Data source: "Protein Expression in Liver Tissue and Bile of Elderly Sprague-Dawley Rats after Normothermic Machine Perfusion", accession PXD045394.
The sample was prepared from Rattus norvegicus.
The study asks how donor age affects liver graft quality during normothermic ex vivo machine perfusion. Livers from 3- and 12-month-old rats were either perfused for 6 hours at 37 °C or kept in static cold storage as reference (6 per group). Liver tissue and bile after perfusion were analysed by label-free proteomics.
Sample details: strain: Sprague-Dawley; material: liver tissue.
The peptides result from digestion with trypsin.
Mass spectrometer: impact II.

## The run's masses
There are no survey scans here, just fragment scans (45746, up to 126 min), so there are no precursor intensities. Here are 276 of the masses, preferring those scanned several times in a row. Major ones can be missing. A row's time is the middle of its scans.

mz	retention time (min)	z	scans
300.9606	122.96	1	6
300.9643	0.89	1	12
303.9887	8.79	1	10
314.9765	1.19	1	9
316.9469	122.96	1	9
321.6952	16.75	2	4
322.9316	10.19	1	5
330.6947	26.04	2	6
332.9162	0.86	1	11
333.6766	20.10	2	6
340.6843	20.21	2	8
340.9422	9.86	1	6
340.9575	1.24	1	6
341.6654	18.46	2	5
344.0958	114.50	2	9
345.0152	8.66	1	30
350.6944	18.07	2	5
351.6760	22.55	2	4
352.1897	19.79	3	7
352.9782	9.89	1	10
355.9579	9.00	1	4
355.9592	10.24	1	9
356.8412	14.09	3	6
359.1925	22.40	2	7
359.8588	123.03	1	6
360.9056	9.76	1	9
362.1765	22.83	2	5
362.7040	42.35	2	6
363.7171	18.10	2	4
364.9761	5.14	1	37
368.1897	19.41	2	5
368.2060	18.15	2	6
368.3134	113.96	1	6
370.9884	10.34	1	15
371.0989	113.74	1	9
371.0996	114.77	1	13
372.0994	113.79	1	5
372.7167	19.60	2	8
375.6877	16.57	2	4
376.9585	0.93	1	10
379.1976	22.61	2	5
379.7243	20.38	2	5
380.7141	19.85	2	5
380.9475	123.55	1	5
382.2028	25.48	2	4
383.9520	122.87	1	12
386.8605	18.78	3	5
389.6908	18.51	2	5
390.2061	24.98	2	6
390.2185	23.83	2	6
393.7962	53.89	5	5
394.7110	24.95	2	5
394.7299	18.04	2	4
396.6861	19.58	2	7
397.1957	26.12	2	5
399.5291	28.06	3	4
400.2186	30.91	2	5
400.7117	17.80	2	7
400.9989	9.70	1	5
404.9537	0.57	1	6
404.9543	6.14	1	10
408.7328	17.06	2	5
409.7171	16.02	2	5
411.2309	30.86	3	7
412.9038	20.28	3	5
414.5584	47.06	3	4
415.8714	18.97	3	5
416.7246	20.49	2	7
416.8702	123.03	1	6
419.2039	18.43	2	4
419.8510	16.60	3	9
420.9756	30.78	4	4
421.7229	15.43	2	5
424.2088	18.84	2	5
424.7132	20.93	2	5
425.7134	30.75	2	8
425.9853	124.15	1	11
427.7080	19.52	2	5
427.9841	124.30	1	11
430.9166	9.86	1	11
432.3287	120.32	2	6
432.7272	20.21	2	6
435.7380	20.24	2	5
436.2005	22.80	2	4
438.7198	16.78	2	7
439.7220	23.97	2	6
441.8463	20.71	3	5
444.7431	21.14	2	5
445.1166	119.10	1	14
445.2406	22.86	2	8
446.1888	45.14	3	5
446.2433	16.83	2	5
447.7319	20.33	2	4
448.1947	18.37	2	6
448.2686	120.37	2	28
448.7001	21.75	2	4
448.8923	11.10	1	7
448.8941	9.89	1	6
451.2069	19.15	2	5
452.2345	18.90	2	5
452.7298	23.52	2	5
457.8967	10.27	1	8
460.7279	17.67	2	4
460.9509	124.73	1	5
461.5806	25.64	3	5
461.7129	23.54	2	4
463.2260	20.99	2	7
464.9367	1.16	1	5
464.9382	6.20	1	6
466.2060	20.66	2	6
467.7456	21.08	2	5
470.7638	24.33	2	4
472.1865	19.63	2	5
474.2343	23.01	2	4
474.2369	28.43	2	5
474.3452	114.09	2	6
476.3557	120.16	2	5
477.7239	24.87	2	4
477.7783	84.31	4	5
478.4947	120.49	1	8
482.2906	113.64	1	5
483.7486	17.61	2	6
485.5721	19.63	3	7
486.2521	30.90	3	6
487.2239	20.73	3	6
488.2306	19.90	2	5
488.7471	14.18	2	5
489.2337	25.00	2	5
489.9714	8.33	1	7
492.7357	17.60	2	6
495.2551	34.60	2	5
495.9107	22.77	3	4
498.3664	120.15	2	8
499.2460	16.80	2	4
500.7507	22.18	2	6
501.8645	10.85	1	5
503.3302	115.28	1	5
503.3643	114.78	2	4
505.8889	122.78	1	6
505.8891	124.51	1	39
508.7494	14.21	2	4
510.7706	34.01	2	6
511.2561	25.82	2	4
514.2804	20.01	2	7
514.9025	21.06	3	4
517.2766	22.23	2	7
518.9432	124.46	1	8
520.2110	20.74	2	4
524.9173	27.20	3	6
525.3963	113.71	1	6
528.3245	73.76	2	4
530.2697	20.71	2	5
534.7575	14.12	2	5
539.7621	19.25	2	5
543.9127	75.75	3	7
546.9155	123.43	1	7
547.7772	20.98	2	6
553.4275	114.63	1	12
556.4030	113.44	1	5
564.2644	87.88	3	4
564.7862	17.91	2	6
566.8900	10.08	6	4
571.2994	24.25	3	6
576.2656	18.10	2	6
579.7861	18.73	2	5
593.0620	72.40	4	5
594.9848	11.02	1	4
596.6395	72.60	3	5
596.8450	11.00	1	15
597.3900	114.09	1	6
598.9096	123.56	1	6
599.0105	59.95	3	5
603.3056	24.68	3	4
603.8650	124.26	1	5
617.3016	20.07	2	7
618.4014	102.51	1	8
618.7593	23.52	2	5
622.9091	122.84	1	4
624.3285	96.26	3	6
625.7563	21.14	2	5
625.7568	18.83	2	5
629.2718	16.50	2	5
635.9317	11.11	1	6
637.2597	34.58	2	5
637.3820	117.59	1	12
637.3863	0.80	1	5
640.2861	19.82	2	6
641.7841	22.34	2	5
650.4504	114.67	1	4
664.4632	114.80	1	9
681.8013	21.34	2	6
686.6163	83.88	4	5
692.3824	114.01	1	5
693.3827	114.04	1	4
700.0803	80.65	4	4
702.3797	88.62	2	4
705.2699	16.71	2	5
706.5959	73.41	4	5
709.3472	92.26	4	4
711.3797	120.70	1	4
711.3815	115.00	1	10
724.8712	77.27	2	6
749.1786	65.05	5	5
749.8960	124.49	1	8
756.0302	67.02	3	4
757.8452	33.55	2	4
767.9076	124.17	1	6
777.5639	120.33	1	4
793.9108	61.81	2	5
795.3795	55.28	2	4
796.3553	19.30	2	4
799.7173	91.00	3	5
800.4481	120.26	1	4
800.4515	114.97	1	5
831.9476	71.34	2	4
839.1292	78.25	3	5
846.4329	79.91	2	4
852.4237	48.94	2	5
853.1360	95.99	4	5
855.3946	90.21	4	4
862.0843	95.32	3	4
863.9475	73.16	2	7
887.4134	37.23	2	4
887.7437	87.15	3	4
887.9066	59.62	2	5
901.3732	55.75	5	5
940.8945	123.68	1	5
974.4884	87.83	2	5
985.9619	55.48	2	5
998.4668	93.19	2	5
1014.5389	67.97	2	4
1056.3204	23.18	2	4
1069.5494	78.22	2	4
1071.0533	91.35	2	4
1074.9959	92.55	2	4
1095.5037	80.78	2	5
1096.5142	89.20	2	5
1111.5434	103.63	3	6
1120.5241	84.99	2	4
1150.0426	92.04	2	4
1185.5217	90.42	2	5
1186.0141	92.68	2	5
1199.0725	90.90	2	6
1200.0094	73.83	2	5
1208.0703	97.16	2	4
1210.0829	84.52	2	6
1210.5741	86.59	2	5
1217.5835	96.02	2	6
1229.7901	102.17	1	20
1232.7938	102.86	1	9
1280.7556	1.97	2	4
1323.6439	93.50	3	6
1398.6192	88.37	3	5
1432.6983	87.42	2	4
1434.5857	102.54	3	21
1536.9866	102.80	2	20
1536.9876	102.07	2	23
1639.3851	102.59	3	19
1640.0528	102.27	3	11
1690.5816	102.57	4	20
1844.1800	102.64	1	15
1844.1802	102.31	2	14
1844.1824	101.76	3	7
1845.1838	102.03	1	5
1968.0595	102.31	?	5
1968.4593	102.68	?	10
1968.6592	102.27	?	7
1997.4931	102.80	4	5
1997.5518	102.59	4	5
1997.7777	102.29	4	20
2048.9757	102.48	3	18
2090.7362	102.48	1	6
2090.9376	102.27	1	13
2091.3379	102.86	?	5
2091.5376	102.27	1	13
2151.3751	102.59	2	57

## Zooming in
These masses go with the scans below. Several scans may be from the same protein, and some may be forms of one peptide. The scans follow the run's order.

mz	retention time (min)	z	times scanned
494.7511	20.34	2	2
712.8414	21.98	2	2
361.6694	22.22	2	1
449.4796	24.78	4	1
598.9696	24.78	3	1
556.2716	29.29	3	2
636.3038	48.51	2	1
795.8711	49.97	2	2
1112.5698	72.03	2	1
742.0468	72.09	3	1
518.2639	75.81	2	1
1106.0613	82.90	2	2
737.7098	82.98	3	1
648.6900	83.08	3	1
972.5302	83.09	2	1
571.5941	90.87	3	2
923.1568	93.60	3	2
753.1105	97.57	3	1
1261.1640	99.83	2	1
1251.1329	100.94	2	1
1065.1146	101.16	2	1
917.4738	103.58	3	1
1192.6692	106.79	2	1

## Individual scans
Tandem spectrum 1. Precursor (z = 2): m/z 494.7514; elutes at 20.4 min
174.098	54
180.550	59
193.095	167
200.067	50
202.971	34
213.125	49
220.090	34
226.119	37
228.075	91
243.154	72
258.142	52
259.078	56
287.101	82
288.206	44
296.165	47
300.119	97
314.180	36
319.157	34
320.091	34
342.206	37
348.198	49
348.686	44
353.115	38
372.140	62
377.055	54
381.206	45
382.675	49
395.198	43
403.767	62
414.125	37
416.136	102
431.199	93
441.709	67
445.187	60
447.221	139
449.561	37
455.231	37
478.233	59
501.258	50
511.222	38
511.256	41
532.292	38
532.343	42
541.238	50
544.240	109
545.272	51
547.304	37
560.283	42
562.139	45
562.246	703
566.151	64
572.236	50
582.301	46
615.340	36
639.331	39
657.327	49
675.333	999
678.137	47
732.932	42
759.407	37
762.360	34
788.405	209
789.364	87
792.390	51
Peaks accounted for:
447.22	y4
562.25	y5
675.33	y6
788.41	y7
258.14	y2-18
544.24	y5-18
657.33	y6-18
296.17	b3-18
287.10	int DNG
ID: EALIDNGEK [95%]
Source protein: Cytochrome P450 2C7 (Cyp2c7, P05179)

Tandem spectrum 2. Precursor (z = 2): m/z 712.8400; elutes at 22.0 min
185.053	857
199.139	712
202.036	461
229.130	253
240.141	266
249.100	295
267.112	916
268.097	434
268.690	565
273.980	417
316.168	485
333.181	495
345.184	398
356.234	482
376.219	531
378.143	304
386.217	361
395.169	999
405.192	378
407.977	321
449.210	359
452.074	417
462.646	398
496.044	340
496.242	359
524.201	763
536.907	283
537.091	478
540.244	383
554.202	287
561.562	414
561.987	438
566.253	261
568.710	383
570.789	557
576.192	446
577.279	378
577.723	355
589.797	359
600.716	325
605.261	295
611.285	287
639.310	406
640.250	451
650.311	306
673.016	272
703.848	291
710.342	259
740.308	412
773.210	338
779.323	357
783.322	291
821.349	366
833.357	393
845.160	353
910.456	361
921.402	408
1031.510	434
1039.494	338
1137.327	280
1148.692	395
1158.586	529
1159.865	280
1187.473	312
Peaks accounted for:
386.22	y3
1158.59	y10
267.11	b2
395.17	b3
524.20	b4
1039.49	b9
570.79	y10-18^2
639.31	y11-18^2
249.10	b2-18
378.14	b3-17
821.35	b7-18
921.40	b8-17
703.85	p-18^2
ID: EHQESLDVTNPR [90%]
Source protein: Cytochrome P450 2C7 (Cyp2c7, P05179) (or a close relative)

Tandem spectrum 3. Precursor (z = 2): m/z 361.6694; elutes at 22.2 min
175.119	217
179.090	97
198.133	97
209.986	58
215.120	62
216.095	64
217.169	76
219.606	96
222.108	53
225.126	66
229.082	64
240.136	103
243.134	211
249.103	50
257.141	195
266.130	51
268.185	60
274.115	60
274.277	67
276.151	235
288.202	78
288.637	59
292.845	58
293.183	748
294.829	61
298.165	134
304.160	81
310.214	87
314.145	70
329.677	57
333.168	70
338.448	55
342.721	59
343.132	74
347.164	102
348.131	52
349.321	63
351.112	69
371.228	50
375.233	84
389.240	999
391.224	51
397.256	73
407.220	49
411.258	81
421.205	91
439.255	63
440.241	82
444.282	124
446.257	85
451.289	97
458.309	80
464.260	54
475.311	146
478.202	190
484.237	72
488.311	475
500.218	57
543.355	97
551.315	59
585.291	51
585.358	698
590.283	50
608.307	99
Peaks accounted for: no ion series assigned
ID: no peptide assigned

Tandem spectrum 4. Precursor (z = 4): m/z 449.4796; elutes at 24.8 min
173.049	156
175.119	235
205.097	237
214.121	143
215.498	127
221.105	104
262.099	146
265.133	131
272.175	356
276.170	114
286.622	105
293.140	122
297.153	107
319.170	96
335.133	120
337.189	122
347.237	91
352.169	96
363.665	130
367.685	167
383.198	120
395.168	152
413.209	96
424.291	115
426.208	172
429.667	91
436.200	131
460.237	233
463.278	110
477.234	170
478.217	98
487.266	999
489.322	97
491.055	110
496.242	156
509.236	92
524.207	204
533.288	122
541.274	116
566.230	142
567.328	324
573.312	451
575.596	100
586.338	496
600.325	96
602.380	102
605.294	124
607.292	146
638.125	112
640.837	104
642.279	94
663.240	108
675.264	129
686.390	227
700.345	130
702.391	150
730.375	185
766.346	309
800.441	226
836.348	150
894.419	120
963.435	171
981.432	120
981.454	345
Peaks accounted for:
175.12	y1
272.18	y2
487.27	y4
586.34	y5
319.17	b5^2
383.20	b6^2
894.42	b7
981.45	b8
605.29	b10^2
963.44	b8-18
395.17	int EHQ
509.24	int IEEH
ID: KIEEHQESLDVTNPR [99%]
Source protein: Cytochrome P450 2C7 (Cyp2c7, P05179)

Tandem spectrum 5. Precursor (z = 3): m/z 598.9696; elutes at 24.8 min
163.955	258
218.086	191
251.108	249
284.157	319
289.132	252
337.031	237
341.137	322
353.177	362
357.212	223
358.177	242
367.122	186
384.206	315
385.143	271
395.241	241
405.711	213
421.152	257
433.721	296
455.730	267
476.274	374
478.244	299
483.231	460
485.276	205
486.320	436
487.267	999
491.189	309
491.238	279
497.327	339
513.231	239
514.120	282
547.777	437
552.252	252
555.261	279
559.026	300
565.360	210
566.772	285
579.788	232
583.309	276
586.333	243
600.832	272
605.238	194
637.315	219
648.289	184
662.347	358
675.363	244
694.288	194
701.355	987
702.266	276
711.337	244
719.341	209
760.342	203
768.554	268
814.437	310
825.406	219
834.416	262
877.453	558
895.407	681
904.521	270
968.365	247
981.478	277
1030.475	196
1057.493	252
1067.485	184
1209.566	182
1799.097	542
Peaks accounted for:
487.27	y4
586.33	y5
701.36	y6
814.44	y7
579.79	y10^2
981.48	b8
491.24	b8^2
547.78	b9^2
1209.57	b10
825.41	y14-17^2
ID: KIEEHQESLDVTNPR [90%]
Source protein: Cytochrome P450 2C7 (Cyp2c7, P05179)

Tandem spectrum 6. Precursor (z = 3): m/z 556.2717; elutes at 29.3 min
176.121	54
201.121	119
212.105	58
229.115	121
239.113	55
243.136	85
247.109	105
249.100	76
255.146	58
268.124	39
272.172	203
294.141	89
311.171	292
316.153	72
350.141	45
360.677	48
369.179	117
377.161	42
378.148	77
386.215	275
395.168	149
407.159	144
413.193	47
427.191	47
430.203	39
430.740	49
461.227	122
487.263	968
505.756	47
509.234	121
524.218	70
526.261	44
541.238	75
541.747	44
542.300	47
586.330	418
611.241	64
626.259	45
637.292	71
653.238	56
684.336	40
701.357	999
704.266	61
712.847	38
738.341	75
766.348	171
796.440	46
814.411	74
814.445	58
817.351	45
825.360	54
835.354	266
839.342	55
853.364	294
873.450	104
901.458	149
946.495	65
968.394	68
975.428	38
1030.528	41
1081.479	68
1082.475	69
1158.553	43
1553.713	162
Compared with scan 5, this peptide measures about 128.09 Da lighter. The peaks in common include that scan's y4, y5, y6 and y7. Moved by the same mass, divided by the ion's charge: that scan's b8 to 853.36 (b7 here), b8^2 to 427.19 (b7^2 here), b10 to 1081.48 (b9 here).
Peaks accounted for:
272.17	y2
386.22	y3
487.26	y4
586.33	y5
701.36	y6
814.45	y7
901.46	y8
1030.53	y9
1158.55	y10
712.85	y12^2
1553.71	y13
243.14	b2
509.23	b4
637.29	b5
766.35	b6
853.36	b7
427.19	b7^2
1081.48	b9
541.24	b9^2
255.15	y2-17
684.34	y6-17
796.44	y7-18
835.35	b7-18
738.34	b13-17^2
201.12	int SL
212.11	int NP
316.15	int SLD
395.17	int EHQ
1082.48	b9 M+1
ID: IEEHQESLDVTNPR [99%]
Source protein: Cytochrome P450 2C7 (Cyp2c7, P05179)

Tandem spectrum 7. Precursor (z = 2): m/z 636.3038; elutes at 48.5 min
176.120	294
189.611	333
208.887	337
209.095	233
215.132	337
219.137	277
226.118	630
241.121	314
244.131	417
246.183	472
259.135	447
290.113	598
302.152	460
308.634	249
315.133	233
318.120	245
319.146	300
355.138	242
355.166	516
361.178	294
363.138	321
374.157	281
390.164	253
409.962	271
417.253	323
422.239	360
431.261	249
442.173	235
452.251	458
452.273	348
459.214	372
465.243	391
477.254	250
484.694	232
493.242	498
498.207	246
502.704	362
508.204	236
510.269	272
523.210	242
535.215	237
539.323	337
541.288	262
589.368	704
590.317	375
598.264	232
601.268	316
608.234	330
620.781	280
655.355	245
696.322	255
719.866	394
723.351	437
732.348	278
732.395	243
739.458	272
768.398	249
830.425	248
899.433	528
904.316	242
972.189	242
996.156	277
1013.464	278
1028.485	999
Peaks accounted for:
768.40	y6
899.43	y7
1028.49	y8
244.13	b2
390.16	y3-17
226.12	b2-18
355.17	b3-18
ID: DKEMLTFMEK [90%]
Source protein: Cytochrome P450 2C7 (Cyp2c7, P05179)

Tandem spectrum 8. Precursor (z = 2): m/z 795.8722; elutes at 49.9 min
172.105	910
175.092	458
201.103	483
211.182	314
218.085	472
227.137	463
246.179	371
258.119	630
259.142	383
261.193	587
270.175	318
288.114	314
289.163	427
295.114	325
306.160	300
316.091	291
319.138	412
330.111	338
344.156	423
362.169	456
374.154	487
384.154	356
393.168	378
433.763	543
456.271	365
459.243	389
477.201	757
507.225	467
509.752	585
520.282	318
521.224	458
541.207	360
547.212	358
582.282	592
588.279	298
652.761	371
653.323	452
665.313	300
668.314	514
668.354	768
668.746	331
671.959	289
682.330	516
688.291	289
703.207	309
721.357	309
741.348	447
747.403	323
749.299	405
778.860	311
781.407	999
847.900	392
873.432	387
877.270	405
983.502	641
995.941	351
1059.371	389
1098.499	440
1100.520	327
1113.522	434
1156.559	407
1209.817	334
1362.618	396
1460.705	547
Peaks accounted for:
668.35	y5
983.50	y8
721.36	y12-18^2
374.15	b3-18
201.10	a2
ID: MPYTDAMIHEVQR [60%]; none of these [40%]
Source protein: Cytochrome P450 2C7 (Cyp2c7, P05179), if the peptide is right

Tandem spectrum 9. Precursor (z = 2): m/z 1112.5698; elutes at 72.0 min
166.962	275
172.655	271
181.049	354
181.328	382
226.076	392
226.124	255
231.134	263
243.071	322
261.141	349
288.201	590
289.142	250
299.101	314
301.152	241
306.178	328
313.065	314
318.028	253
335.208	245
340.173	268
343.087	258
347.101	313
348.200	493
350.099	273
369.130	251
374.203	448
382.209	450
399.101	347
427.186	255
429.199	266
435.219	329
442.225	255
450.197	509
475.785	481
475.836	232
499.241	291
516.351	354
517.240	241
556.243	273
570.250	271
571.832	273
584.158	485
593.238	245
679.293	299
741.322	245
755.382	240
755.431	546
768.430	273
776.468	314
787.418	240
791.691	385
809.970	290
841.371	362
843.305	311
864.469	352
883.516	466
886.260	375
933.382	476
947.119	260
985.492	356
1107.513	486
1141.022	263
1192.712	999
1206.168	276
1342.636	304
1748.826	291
Peaks accounted for:
288.20	y2
755.43	y7
883.52	y8
1192.71	y11
450.20	b4-18
556.24	b10-18^2
ID: [-17.0265]-QLNEQPDHSPLVQPGLAELR [60%]; none of these [40%]
Source protein: Alpha-tocopherol transfer protein (Ttpa, P41034), if the peptide is right

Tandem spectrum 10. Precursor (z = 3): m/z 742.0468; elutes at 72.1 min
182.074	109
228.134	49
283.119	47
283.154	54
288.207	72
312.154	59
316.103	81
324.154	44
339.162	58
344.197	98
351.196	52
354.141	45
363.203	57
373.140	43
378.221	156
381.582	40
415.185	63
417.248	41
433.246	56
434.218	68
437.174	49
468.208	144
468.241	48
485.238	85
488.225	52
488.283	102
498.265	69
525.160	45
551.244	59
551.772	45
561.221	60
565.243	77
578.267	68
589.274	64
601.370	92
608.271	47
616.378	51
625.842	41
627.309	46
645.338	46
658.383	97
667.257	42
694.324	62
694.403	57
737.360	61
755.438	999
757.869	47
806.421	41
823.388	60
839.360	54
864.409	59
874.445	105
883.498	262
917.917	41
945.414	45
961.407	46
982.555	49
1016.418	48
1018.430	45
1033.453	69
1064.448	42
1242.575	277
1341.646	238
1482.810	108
Peaks accounted for:
288.21	y2
417.25	y3
488.28	y4
601.37	y5
658.38	y6
755.44	y7
378.22	y7^2
883.50	y8
982.56	y9
339.16	b3
468.21	b4
945.41	b8
565.24	b10^2
1242.58	b11
1341.65	b12
433.25	y8-18^2
806.42	y15-17^2
578.27	b5-18
228.13	int LN
437.17	int PDHS
468.24	int PGLAE
ID: [-17.0265]-QLNEQPDHSPLVQPGLAELR [99%]
Source protein: Alpha-tocopherol transfer protein (Ttpa, P41034)

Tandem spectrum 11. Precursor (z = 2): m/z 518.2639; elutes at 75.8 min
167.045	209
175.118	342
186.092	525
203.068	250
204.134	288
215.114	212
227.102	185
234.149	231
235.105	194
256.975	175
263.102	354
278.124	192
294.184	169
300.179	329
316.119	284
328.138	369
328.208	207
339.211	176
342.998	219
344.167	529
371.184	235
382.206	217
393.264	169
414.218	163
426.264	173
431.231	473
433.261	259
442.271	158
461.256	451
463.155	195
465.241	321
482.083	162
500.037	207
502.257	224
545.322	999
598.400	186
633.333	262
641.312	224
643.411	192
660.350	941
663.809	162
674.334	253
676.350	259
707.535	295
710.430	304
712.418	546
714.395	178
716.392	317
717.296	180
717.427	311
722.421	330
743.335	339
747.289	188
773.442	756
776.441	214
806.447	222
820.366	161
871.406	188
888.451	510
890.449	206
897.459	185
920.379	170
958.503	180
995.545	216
Peaks accounted for:
175.12	y1
545.32	y4
660.35	y5
773.44	y6
888.45	y7
263.10	b2
344.17	y2-17
235.11	a2
ID: FDLDLAWR [99%]
Source protein: Alpha-tocopherol transfer protein (Ttpa, P41034)

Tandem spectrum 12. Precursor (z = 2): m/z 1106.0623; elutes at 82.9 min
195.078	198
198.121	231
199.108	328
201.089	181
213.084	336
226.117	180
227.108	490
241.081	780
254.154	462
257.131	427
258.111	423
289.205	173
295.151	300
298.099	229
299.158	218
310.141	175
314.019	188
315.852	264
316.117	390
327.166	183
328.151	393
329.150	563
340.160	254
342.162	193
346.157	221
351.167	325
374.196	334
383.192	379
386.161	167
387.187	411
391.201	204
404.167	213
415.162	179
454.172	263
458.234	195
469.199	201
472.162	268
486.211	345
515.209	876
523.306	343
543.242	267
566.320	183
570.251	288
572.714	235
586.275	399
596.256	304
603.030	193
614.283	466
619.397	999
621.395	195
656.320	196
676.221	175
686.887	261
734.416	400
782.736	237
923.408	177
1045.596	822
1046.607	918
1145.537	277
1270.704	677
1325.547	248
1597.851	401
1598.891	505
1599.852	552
Peaks accounted for:
619.40	y5
734.42	y6
1045.60	y9
1270.70	y11
1597.85	y14
329.15	b3
515.21	b5
614.28	b6
596.26	b6-18
923.41	b9-18
310.14	int PET-18
327.17	int TPQ
328.15	int PET
383.19	int EGVP
1046.61	y9 M+1
ID: AQEEGVPETPQPLTDAFLLR [90%]
Source protein: Alpha-tocopherol transfer protein (Ttpa, P41034)

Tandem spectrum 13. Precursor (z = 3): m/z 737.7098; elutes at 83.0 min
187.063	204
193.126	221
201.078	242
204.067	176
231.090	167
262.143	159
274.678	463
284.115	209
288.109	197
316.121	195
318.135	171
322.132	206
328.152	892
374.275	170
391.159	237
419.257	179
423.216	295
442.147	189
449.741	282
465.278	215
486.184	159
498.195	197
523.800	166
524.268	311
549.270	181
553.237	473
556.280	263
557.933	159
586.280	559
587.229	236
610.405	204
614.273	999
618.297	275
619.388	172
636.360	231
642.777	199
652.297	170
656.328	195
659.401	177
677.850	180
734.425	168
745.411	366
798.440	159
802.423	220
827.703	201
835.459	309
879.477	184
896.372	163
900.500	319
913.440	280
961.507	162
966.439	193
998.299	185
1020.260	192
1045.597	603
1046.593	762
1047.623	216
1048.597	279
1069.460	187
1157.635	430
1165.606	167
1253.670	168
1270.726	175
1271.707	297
Same neutral mass as scan 12, at another charge and at about the same time. Shared peaks include scan 12's b6, y5, y6, y9 and y11.
Peaks accounted for:
274.68	y4^2
619.39	y5
734.43	y6
835.46	y7
1045.60	y9
1270.73	y11
614.27	b6
1253.67	y11-17
586.28	a6
1046.59	y9 M+1
ID: AQEEGVPETPQPLTDAFLLR [90%]
Source protein: Alpha-tocopherol transfer protein (Ttpa, P41034)

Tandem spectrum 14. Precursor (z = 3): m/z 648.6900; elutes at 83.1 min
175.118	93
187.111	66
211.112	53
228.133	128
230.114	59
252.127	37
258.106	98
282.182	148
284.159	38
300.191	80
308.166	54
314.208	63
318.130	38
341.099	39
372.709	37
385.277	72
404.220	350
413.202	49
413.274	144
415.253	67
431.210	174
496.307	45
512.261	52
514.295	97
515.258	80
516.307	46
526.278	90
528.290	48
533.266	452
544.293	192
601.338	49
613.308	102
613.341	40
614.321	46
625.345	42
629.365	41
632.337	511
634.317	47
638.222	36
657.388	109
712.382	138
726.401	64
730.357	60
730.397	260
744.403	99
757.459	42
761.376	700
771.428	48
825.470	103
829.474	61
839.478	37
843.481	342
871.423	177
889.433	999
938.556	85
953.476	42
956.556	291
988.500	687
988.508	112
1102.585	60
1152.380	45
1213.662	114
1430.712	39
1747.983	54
Peaks accounted for:
175.12	y1
404.22	y3
533.27	y4
632.34	y5
761.38	y6
889.43	y7
988.51	y8
300.19	b3
413.27	b4
730.40	b7
843.48	b8
956.56	b9
515.26	y4-18
614.32	y5-18
871.42	y7-18
282.18	b3-18
496.31	b5-18
712.38	b7-18
825.47	b8-18
938.56	b9-18
385.28	a4
228.13	int VQ
230.11	int TQ
258.11	int QE
314.21	int SLI
318.13	int TSE
415.25	int SLIT
431.21	int ITSE
ID: VSLITSELIVQEVETQR [99%]
Source protein: Alpha-tocopherol transfer protein (Ttpa, P41034)

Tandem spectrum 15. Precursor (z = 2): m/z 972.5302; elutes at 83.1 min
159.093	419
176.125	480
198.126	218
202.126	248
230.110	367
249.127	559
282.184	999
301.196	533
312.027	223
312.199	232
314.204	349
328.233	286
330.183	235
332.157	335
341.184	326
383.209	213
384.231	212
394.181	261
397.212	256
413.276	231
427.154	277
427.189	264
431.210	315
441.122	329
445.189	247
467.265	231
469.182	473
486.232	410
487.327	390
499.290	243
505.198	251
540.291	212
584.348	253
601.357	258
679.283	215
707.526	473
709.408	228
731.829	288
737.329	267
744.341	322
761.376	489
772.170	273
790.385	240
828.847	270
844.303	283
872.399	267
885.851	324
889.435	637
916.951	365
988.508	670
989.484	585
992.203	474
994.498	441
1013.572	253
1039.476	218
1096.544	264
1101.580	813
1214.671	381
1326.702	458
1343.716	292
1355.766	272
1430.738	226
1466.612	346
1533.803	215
Same neutral mass as scan 14, at another charge and at about the same time. Shared peaks include that scan's b4, y6, y7 and y8.
Peaks accounted for:
761.38	y6
889.44	y7
988.51	y8
1101.58	y9
1214.67	y10
1343.72	y11
1430.74	y12
413.28	b4
601.36	b6
744.34	y6-17
872.40	y7-17
1326.70	y11-17
282.18	b3-18
314.20	int SLI
431.21	int ITSE
ID: VSLITSELIVQEVETQR [99%]
Source protein: Alpha-tocopherol transfer protein (Ttpa, P41034)

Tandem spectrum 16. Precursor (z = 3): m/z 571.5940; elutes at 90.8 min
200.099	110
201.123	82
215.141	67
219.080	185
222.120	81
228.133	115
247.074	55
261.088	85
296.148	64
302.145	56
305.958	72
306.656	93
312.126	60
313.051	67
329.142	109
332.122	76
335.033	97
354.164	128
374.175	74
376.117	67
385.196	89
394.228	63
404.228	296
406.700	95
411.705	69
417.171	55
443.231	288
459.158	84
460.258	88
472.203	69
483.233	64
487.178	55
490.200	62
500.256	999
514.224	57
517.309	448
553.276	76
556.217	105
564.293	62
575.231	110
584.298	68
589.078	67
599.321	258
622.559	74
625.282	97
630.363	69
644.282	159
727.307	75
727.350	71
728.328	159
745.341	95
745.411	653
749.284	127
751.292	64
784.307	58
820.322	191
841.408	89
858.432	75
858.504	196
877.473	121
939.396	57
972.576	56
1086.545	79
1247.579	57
Peaks accounted for: no ion series assigned
ID: none found

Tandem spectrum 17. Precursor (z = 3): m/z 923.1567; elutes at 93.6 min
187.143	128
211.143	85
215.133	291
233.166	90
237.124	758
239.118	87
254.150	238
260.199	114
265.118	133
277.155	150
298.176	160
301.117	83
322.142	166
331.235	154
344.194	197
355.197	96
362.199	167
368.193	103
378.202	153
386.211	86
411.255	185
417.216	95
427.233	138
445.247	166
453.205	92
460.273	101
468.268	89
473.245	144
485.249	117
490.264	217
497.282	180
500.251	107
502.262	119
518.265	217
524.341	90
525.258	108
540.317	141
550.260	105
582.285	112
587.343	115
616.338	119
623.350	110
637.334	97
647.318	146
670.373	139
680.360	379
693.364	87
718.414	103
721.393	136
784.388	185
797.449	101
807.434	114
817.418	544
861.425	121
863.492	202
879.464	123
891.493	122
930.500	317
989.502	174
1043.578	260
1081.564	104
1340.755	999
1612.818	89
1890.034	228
Peaks accounted for:
260.20	y2
331.24	y3
460.27	y4
623.35	y5
680.36	y6
817.42	y7
930.50	y8
1043.58	y9
1340.76	y12
863.49	y16^2
265.12	b2
322.14	b3
518.27	b5
879.46	b8
500.25	b5-18
647.32	b6-18
237.12	a2
490.26	a5
254.15	int GPV
277.16	int LY
298.18	int PTV
344.19	int PVF
378.20	int TLY
417.22	int YGPV
445.25	int PVFT
524.34	int PTVIL
721.39	int PVFTLY
ID: TYGPVFTLYLGSQPTVILHGYEAIK [99%]
Source protein: Cytochrome P450 2C7 (Cyp2c7, P05179)

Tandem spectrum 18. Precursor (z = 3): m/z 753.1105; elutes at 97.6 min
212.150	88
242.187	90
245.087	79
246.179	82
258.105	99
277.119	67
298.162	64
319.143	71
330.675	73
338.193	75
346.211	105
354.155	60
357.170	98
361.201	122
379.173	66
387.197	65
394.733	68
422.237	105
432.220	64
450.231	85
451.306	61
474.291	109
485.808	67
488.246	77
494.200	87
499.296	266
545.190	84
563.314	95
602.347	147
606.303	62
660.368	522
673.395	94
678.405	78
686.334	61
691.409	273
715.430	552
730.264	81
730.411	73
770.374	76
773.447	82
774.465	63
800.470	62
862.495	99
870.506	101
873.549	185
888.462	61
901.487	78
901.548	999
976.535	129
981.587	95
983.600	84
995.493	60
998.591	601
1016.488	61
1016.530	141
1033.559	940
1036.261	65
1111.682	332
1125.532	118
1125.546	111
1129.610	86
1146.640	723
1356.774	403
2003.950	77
Peaks accounted for:
246.18	y2
361.20	y3
474.29	y4
602.35	y5
715.43	y6
862.50	y7
976.54	y8
1033.56	y9
1146.64	y10
1356.77	y12
242.19	b2
691.41	b7
346.21	b7^2
394.73	b8^2
901.55	b9
998.59	b10
1111.68	b11
1016.53	y9-17
1129.61	y10-17
673.40	b7-18
873.55	a9
432.22	int IGNF
450.23	int PPGPT
563.31	int PGPTPL
ID: KLPPGPTPLPIIGNFLQIDVK [99%]
Source protein: Cytochrome P450 2C7 (Cyp2c7, P05179)

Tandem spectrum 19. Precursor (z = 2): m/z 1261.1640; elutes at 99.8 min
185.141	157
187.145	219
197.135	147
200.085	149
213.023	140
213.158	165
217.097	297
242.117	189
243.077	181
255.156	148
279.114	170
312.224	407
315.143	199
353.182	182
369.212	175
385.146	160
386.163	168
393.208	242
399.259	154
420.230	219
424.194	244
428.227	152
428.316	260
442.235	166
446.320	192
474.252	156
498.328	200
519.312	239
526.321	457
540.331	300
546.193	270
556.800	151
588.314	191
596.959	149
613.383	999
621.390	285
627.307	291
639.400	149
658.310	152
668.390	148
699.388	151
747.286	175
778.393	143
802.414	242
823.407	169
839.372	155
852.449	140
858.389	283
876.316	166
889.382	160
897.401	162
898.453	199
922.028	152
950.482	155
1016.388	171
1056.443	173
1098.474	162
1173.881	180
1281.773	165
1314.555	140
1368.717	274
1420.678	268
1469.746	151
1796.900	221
Peaks accounted for:
420.23	y4
1368.72	y13
1469.75	y14
898.45	y18^2
213.16	b2
312.22	b3
526.32	b5
639.40	b6
621.39	b6-18
498.33	a5
ID: LVVVDISPAGTTPGSYLGNFIAAMK [90%]
Source protein: sn-1-specific diacylglycerol lipase ABHD11 (Abhd11, A0A8I6AS56)

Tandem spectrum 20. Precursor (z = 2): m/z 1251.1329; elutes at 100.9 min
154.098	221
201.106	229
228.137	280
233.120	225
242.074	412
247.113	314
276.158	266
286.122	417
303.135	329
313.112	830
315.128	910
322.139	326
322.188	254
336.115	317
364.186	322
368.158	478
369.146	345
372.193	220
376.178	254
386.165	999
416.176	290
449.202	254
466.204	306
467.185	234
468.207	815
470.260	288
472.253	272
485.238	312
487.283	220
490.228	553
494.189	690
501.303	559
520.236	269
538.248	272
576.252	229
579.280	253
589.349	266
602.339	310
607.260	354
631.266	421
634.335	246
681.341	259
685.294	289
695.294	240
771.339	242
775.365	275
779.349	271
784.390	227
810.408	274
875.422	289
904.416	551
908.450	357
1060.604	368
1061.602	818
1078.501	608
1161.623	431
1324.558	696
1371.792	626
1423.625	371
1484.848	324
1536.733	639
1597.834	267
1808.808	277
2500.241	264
Peaks accounted for:
501.30	y5
602.34	y6
1061.60	y10
228.14	b2
490.23	b4
634.34	y12-18^2
ID: [+43.0058]-AIFDLEGWQISHAFQITPSVAK [35%]; none of these [65%]
Source protein: Alpha-tocopherol transfer protein (Ttpa, P41034), if the peptide is right

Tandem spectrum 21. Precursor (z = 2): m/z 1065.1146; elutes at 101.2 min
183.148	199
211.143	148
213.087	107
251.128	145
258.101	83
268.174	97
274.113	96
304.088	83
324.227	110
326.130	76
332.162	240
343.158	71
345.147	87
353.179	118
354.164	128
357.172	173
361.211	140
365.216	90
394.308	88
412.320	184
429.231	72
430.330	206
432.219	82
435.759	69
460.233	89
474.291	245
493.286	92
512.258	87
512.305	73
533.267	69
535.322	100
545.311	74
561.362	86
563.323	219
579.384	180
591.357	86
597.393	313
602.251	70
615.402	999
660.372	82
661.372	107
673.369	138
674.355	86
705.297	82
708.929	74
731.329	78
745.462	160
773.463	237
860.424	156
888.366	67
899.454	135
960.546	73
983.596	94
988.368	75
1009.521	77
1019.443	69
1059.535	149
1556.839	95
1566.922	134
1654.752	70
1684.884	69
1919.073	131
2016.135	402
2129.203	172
Compared with scan 18, the neutral mass is about 128.10 Da lighter. The peaks in common include scan 18's y3 and y4. Shifted by that mass: that scan's b7 to 563.32 (b6 here), b9 to 773.46 (b8 here), b11 to 983.60 (b10 here).
Peaks accounted for:
361.21	y3
474.29	y4
1566.92	y14
1919.07	y18
2016.14	y19
211.14	b2
365.22	b4
563.32	b6
660.37	b7
773.46	b8
983.60	b10
545.31	b6-18
183.15	a2
535.32	a6
745.46	a8
324.23	int LPI
353.18	int PGPT
ID: LPPGPTPLPIIGNFLQIDVK [90%]
Source protein: Cytochrome P450 2C7 (Cyp2c7, P05179)

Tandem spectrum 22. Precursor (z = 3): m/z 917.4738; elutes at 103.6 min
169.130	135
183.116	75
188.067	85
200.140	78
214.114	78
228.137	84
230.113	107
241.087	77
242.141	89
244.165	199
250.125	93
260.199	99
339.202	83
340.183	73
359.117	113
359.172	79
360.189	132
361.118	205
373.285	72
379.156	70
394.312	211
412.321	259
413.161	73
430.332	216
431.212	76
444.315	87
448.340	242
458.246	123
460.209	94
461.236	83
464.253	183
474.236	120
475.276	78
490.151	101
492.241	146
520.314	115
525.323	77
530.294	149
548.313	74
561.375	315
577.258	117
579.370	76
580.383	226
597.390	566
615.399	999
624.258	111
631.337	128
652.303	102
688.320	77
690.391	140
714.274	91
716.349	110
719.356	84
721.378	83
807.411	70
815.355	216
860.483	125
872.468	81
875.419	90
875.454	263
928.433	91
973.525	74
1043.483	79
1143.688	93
Peaks accounted for:
719.36	y6
360.19	y6^2
875.45	y8
492.24	b5
183.12	b2-18
474.24	b5-18
464.25	a5
ID: ISGSFLPFLDENLLESLGVSSLEQR [60%]; none of these [40%]
Source protein: Deoxynucleoside triphosphate triphosphohydrolase SAMHD1 (Samhd1, D3Z898), if the peptide is right

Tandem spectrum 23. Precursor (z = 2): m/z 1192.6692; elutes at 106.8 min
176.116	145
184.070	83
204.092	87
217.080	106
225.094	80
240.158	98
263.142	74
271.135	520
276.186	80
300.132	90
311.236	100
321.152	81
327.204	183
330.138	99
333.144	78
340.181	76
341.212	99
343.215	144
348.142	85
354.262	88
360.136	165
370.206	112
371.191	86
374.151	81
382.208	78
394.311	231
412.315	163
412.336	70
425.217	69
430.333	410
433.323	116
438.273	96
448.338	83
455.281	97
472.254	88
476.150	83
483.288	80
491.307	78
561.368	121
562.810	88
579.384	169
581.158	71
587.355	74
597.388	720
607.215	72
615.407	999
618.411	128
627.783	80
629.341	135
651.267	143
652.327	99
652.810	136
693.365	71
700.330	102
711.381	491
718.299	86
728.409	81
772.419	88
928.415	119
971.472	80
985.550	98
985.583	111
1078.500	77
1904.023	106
Peaks accounted for:
985.55	y9
271.14	b3
370.21	b4
483.29	b5
ID: GVNVIPFLEFLGLPDSVVDILK [60%]; SSPAITLENPDIKYPLRLIDK as its M+1 isotope [5%]; none of these [35%]
Source protein: Protein FAM210A (Fam210a, Q5XIJ4), if the peptide is right

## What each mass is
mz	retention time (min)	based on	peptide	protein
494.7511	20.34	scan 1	EALIDNGEK	Cyp2c7
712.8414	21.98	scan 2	EHQESLDVTNPR	Cyp2c7 (or a close relative)
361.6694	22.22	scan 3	not assigned	-
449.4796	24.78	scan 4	KIEEHQESLDVTNPR	Cyp2c7
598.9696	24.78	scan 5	KIEEHQESLDVTNPR	Cyp2c7
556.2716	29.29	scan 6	IEEHQESLDVTNPR	Cyp2c7
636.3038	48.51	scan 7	DKEMLTFMEK	Cyp2c7
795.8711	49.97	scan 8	MPYTDAMIHEVQR (uncertain)	Cyp2c7, if the peptide is right
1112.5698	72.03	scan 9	[-17.0265]-QLNEQPDHSPLVQPGLAELR (uncertain)	Ttpa, if the peptide is right
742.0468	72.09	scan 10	[-17.0265]-QLNEQPDHSPLVQPGLAELR	Ttpa
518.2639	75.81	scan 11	FDLDLAWR	Ttpa
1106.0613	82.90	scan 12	AQEEGVPETPQPLTDAFLLR	Ttpa
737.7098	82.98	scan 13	AQEEGVPETPQPLTDAFLLR	Ttpa
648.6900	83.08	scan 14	VSLITSELIVQEVETQR	Ttpa
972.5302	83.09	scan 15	VSLITSELIVQEVETQR	Ttpa
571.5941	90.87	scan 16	not assigned	-
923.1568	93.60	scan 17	TYGPVFTLYLGSQPTVILHGYEAIK	Cyp2c7
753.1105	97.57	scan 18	KLPPGPTPLPIIGNFLQIDVK	Cyp2c7
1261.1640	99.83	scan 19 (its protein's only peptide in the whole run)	LVVVDISPAGTTPGSYLGNFIAAMK	Abhd11 (rests on one peptide)
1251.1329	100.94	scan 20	[+43.0058]-AIFDLEGWQISHAFQITPSVAK (only a guess)	Ttpa, if the peptide is right
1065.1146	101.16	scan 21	LPPGPTPLPIIGNFLQIDVK	Cyp2c7
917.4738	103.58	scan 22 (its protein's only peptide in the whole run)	ISGSFLPFLDENLLESLGVSSLEQR (uncertain)	Samhd1, if the peptide is right (rests on one peptide)
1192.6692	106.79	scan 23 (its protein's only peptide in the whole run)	GVNVIPFLEFLGLPDSVVDILK (uncertain)	Fam210a, if the peptide is right (rests on one peptide)

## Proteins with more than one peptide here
- Scans 1, 2, 4, 5, 6, 7, 17, 18 and 21: 8 peptides of Cytochrome P450 2C7 (Cyp2c7, P05179). These scans cover residues 28-48, 60-93, 191-200 and 247-261 of its 490 residues. 1 of the peptides could also come from a close relative. Scan 8 may belong here too.
- Scans 10, 11, 12, 13, 14 and 15: 4 peptides of Alpha-tocopherol transfer protein (Ttpa, P41034). These scans cover residues 13-32, 35-54, 61-68 and 135-151 of its 278 residues. Scans 9 and 20 may belong here too.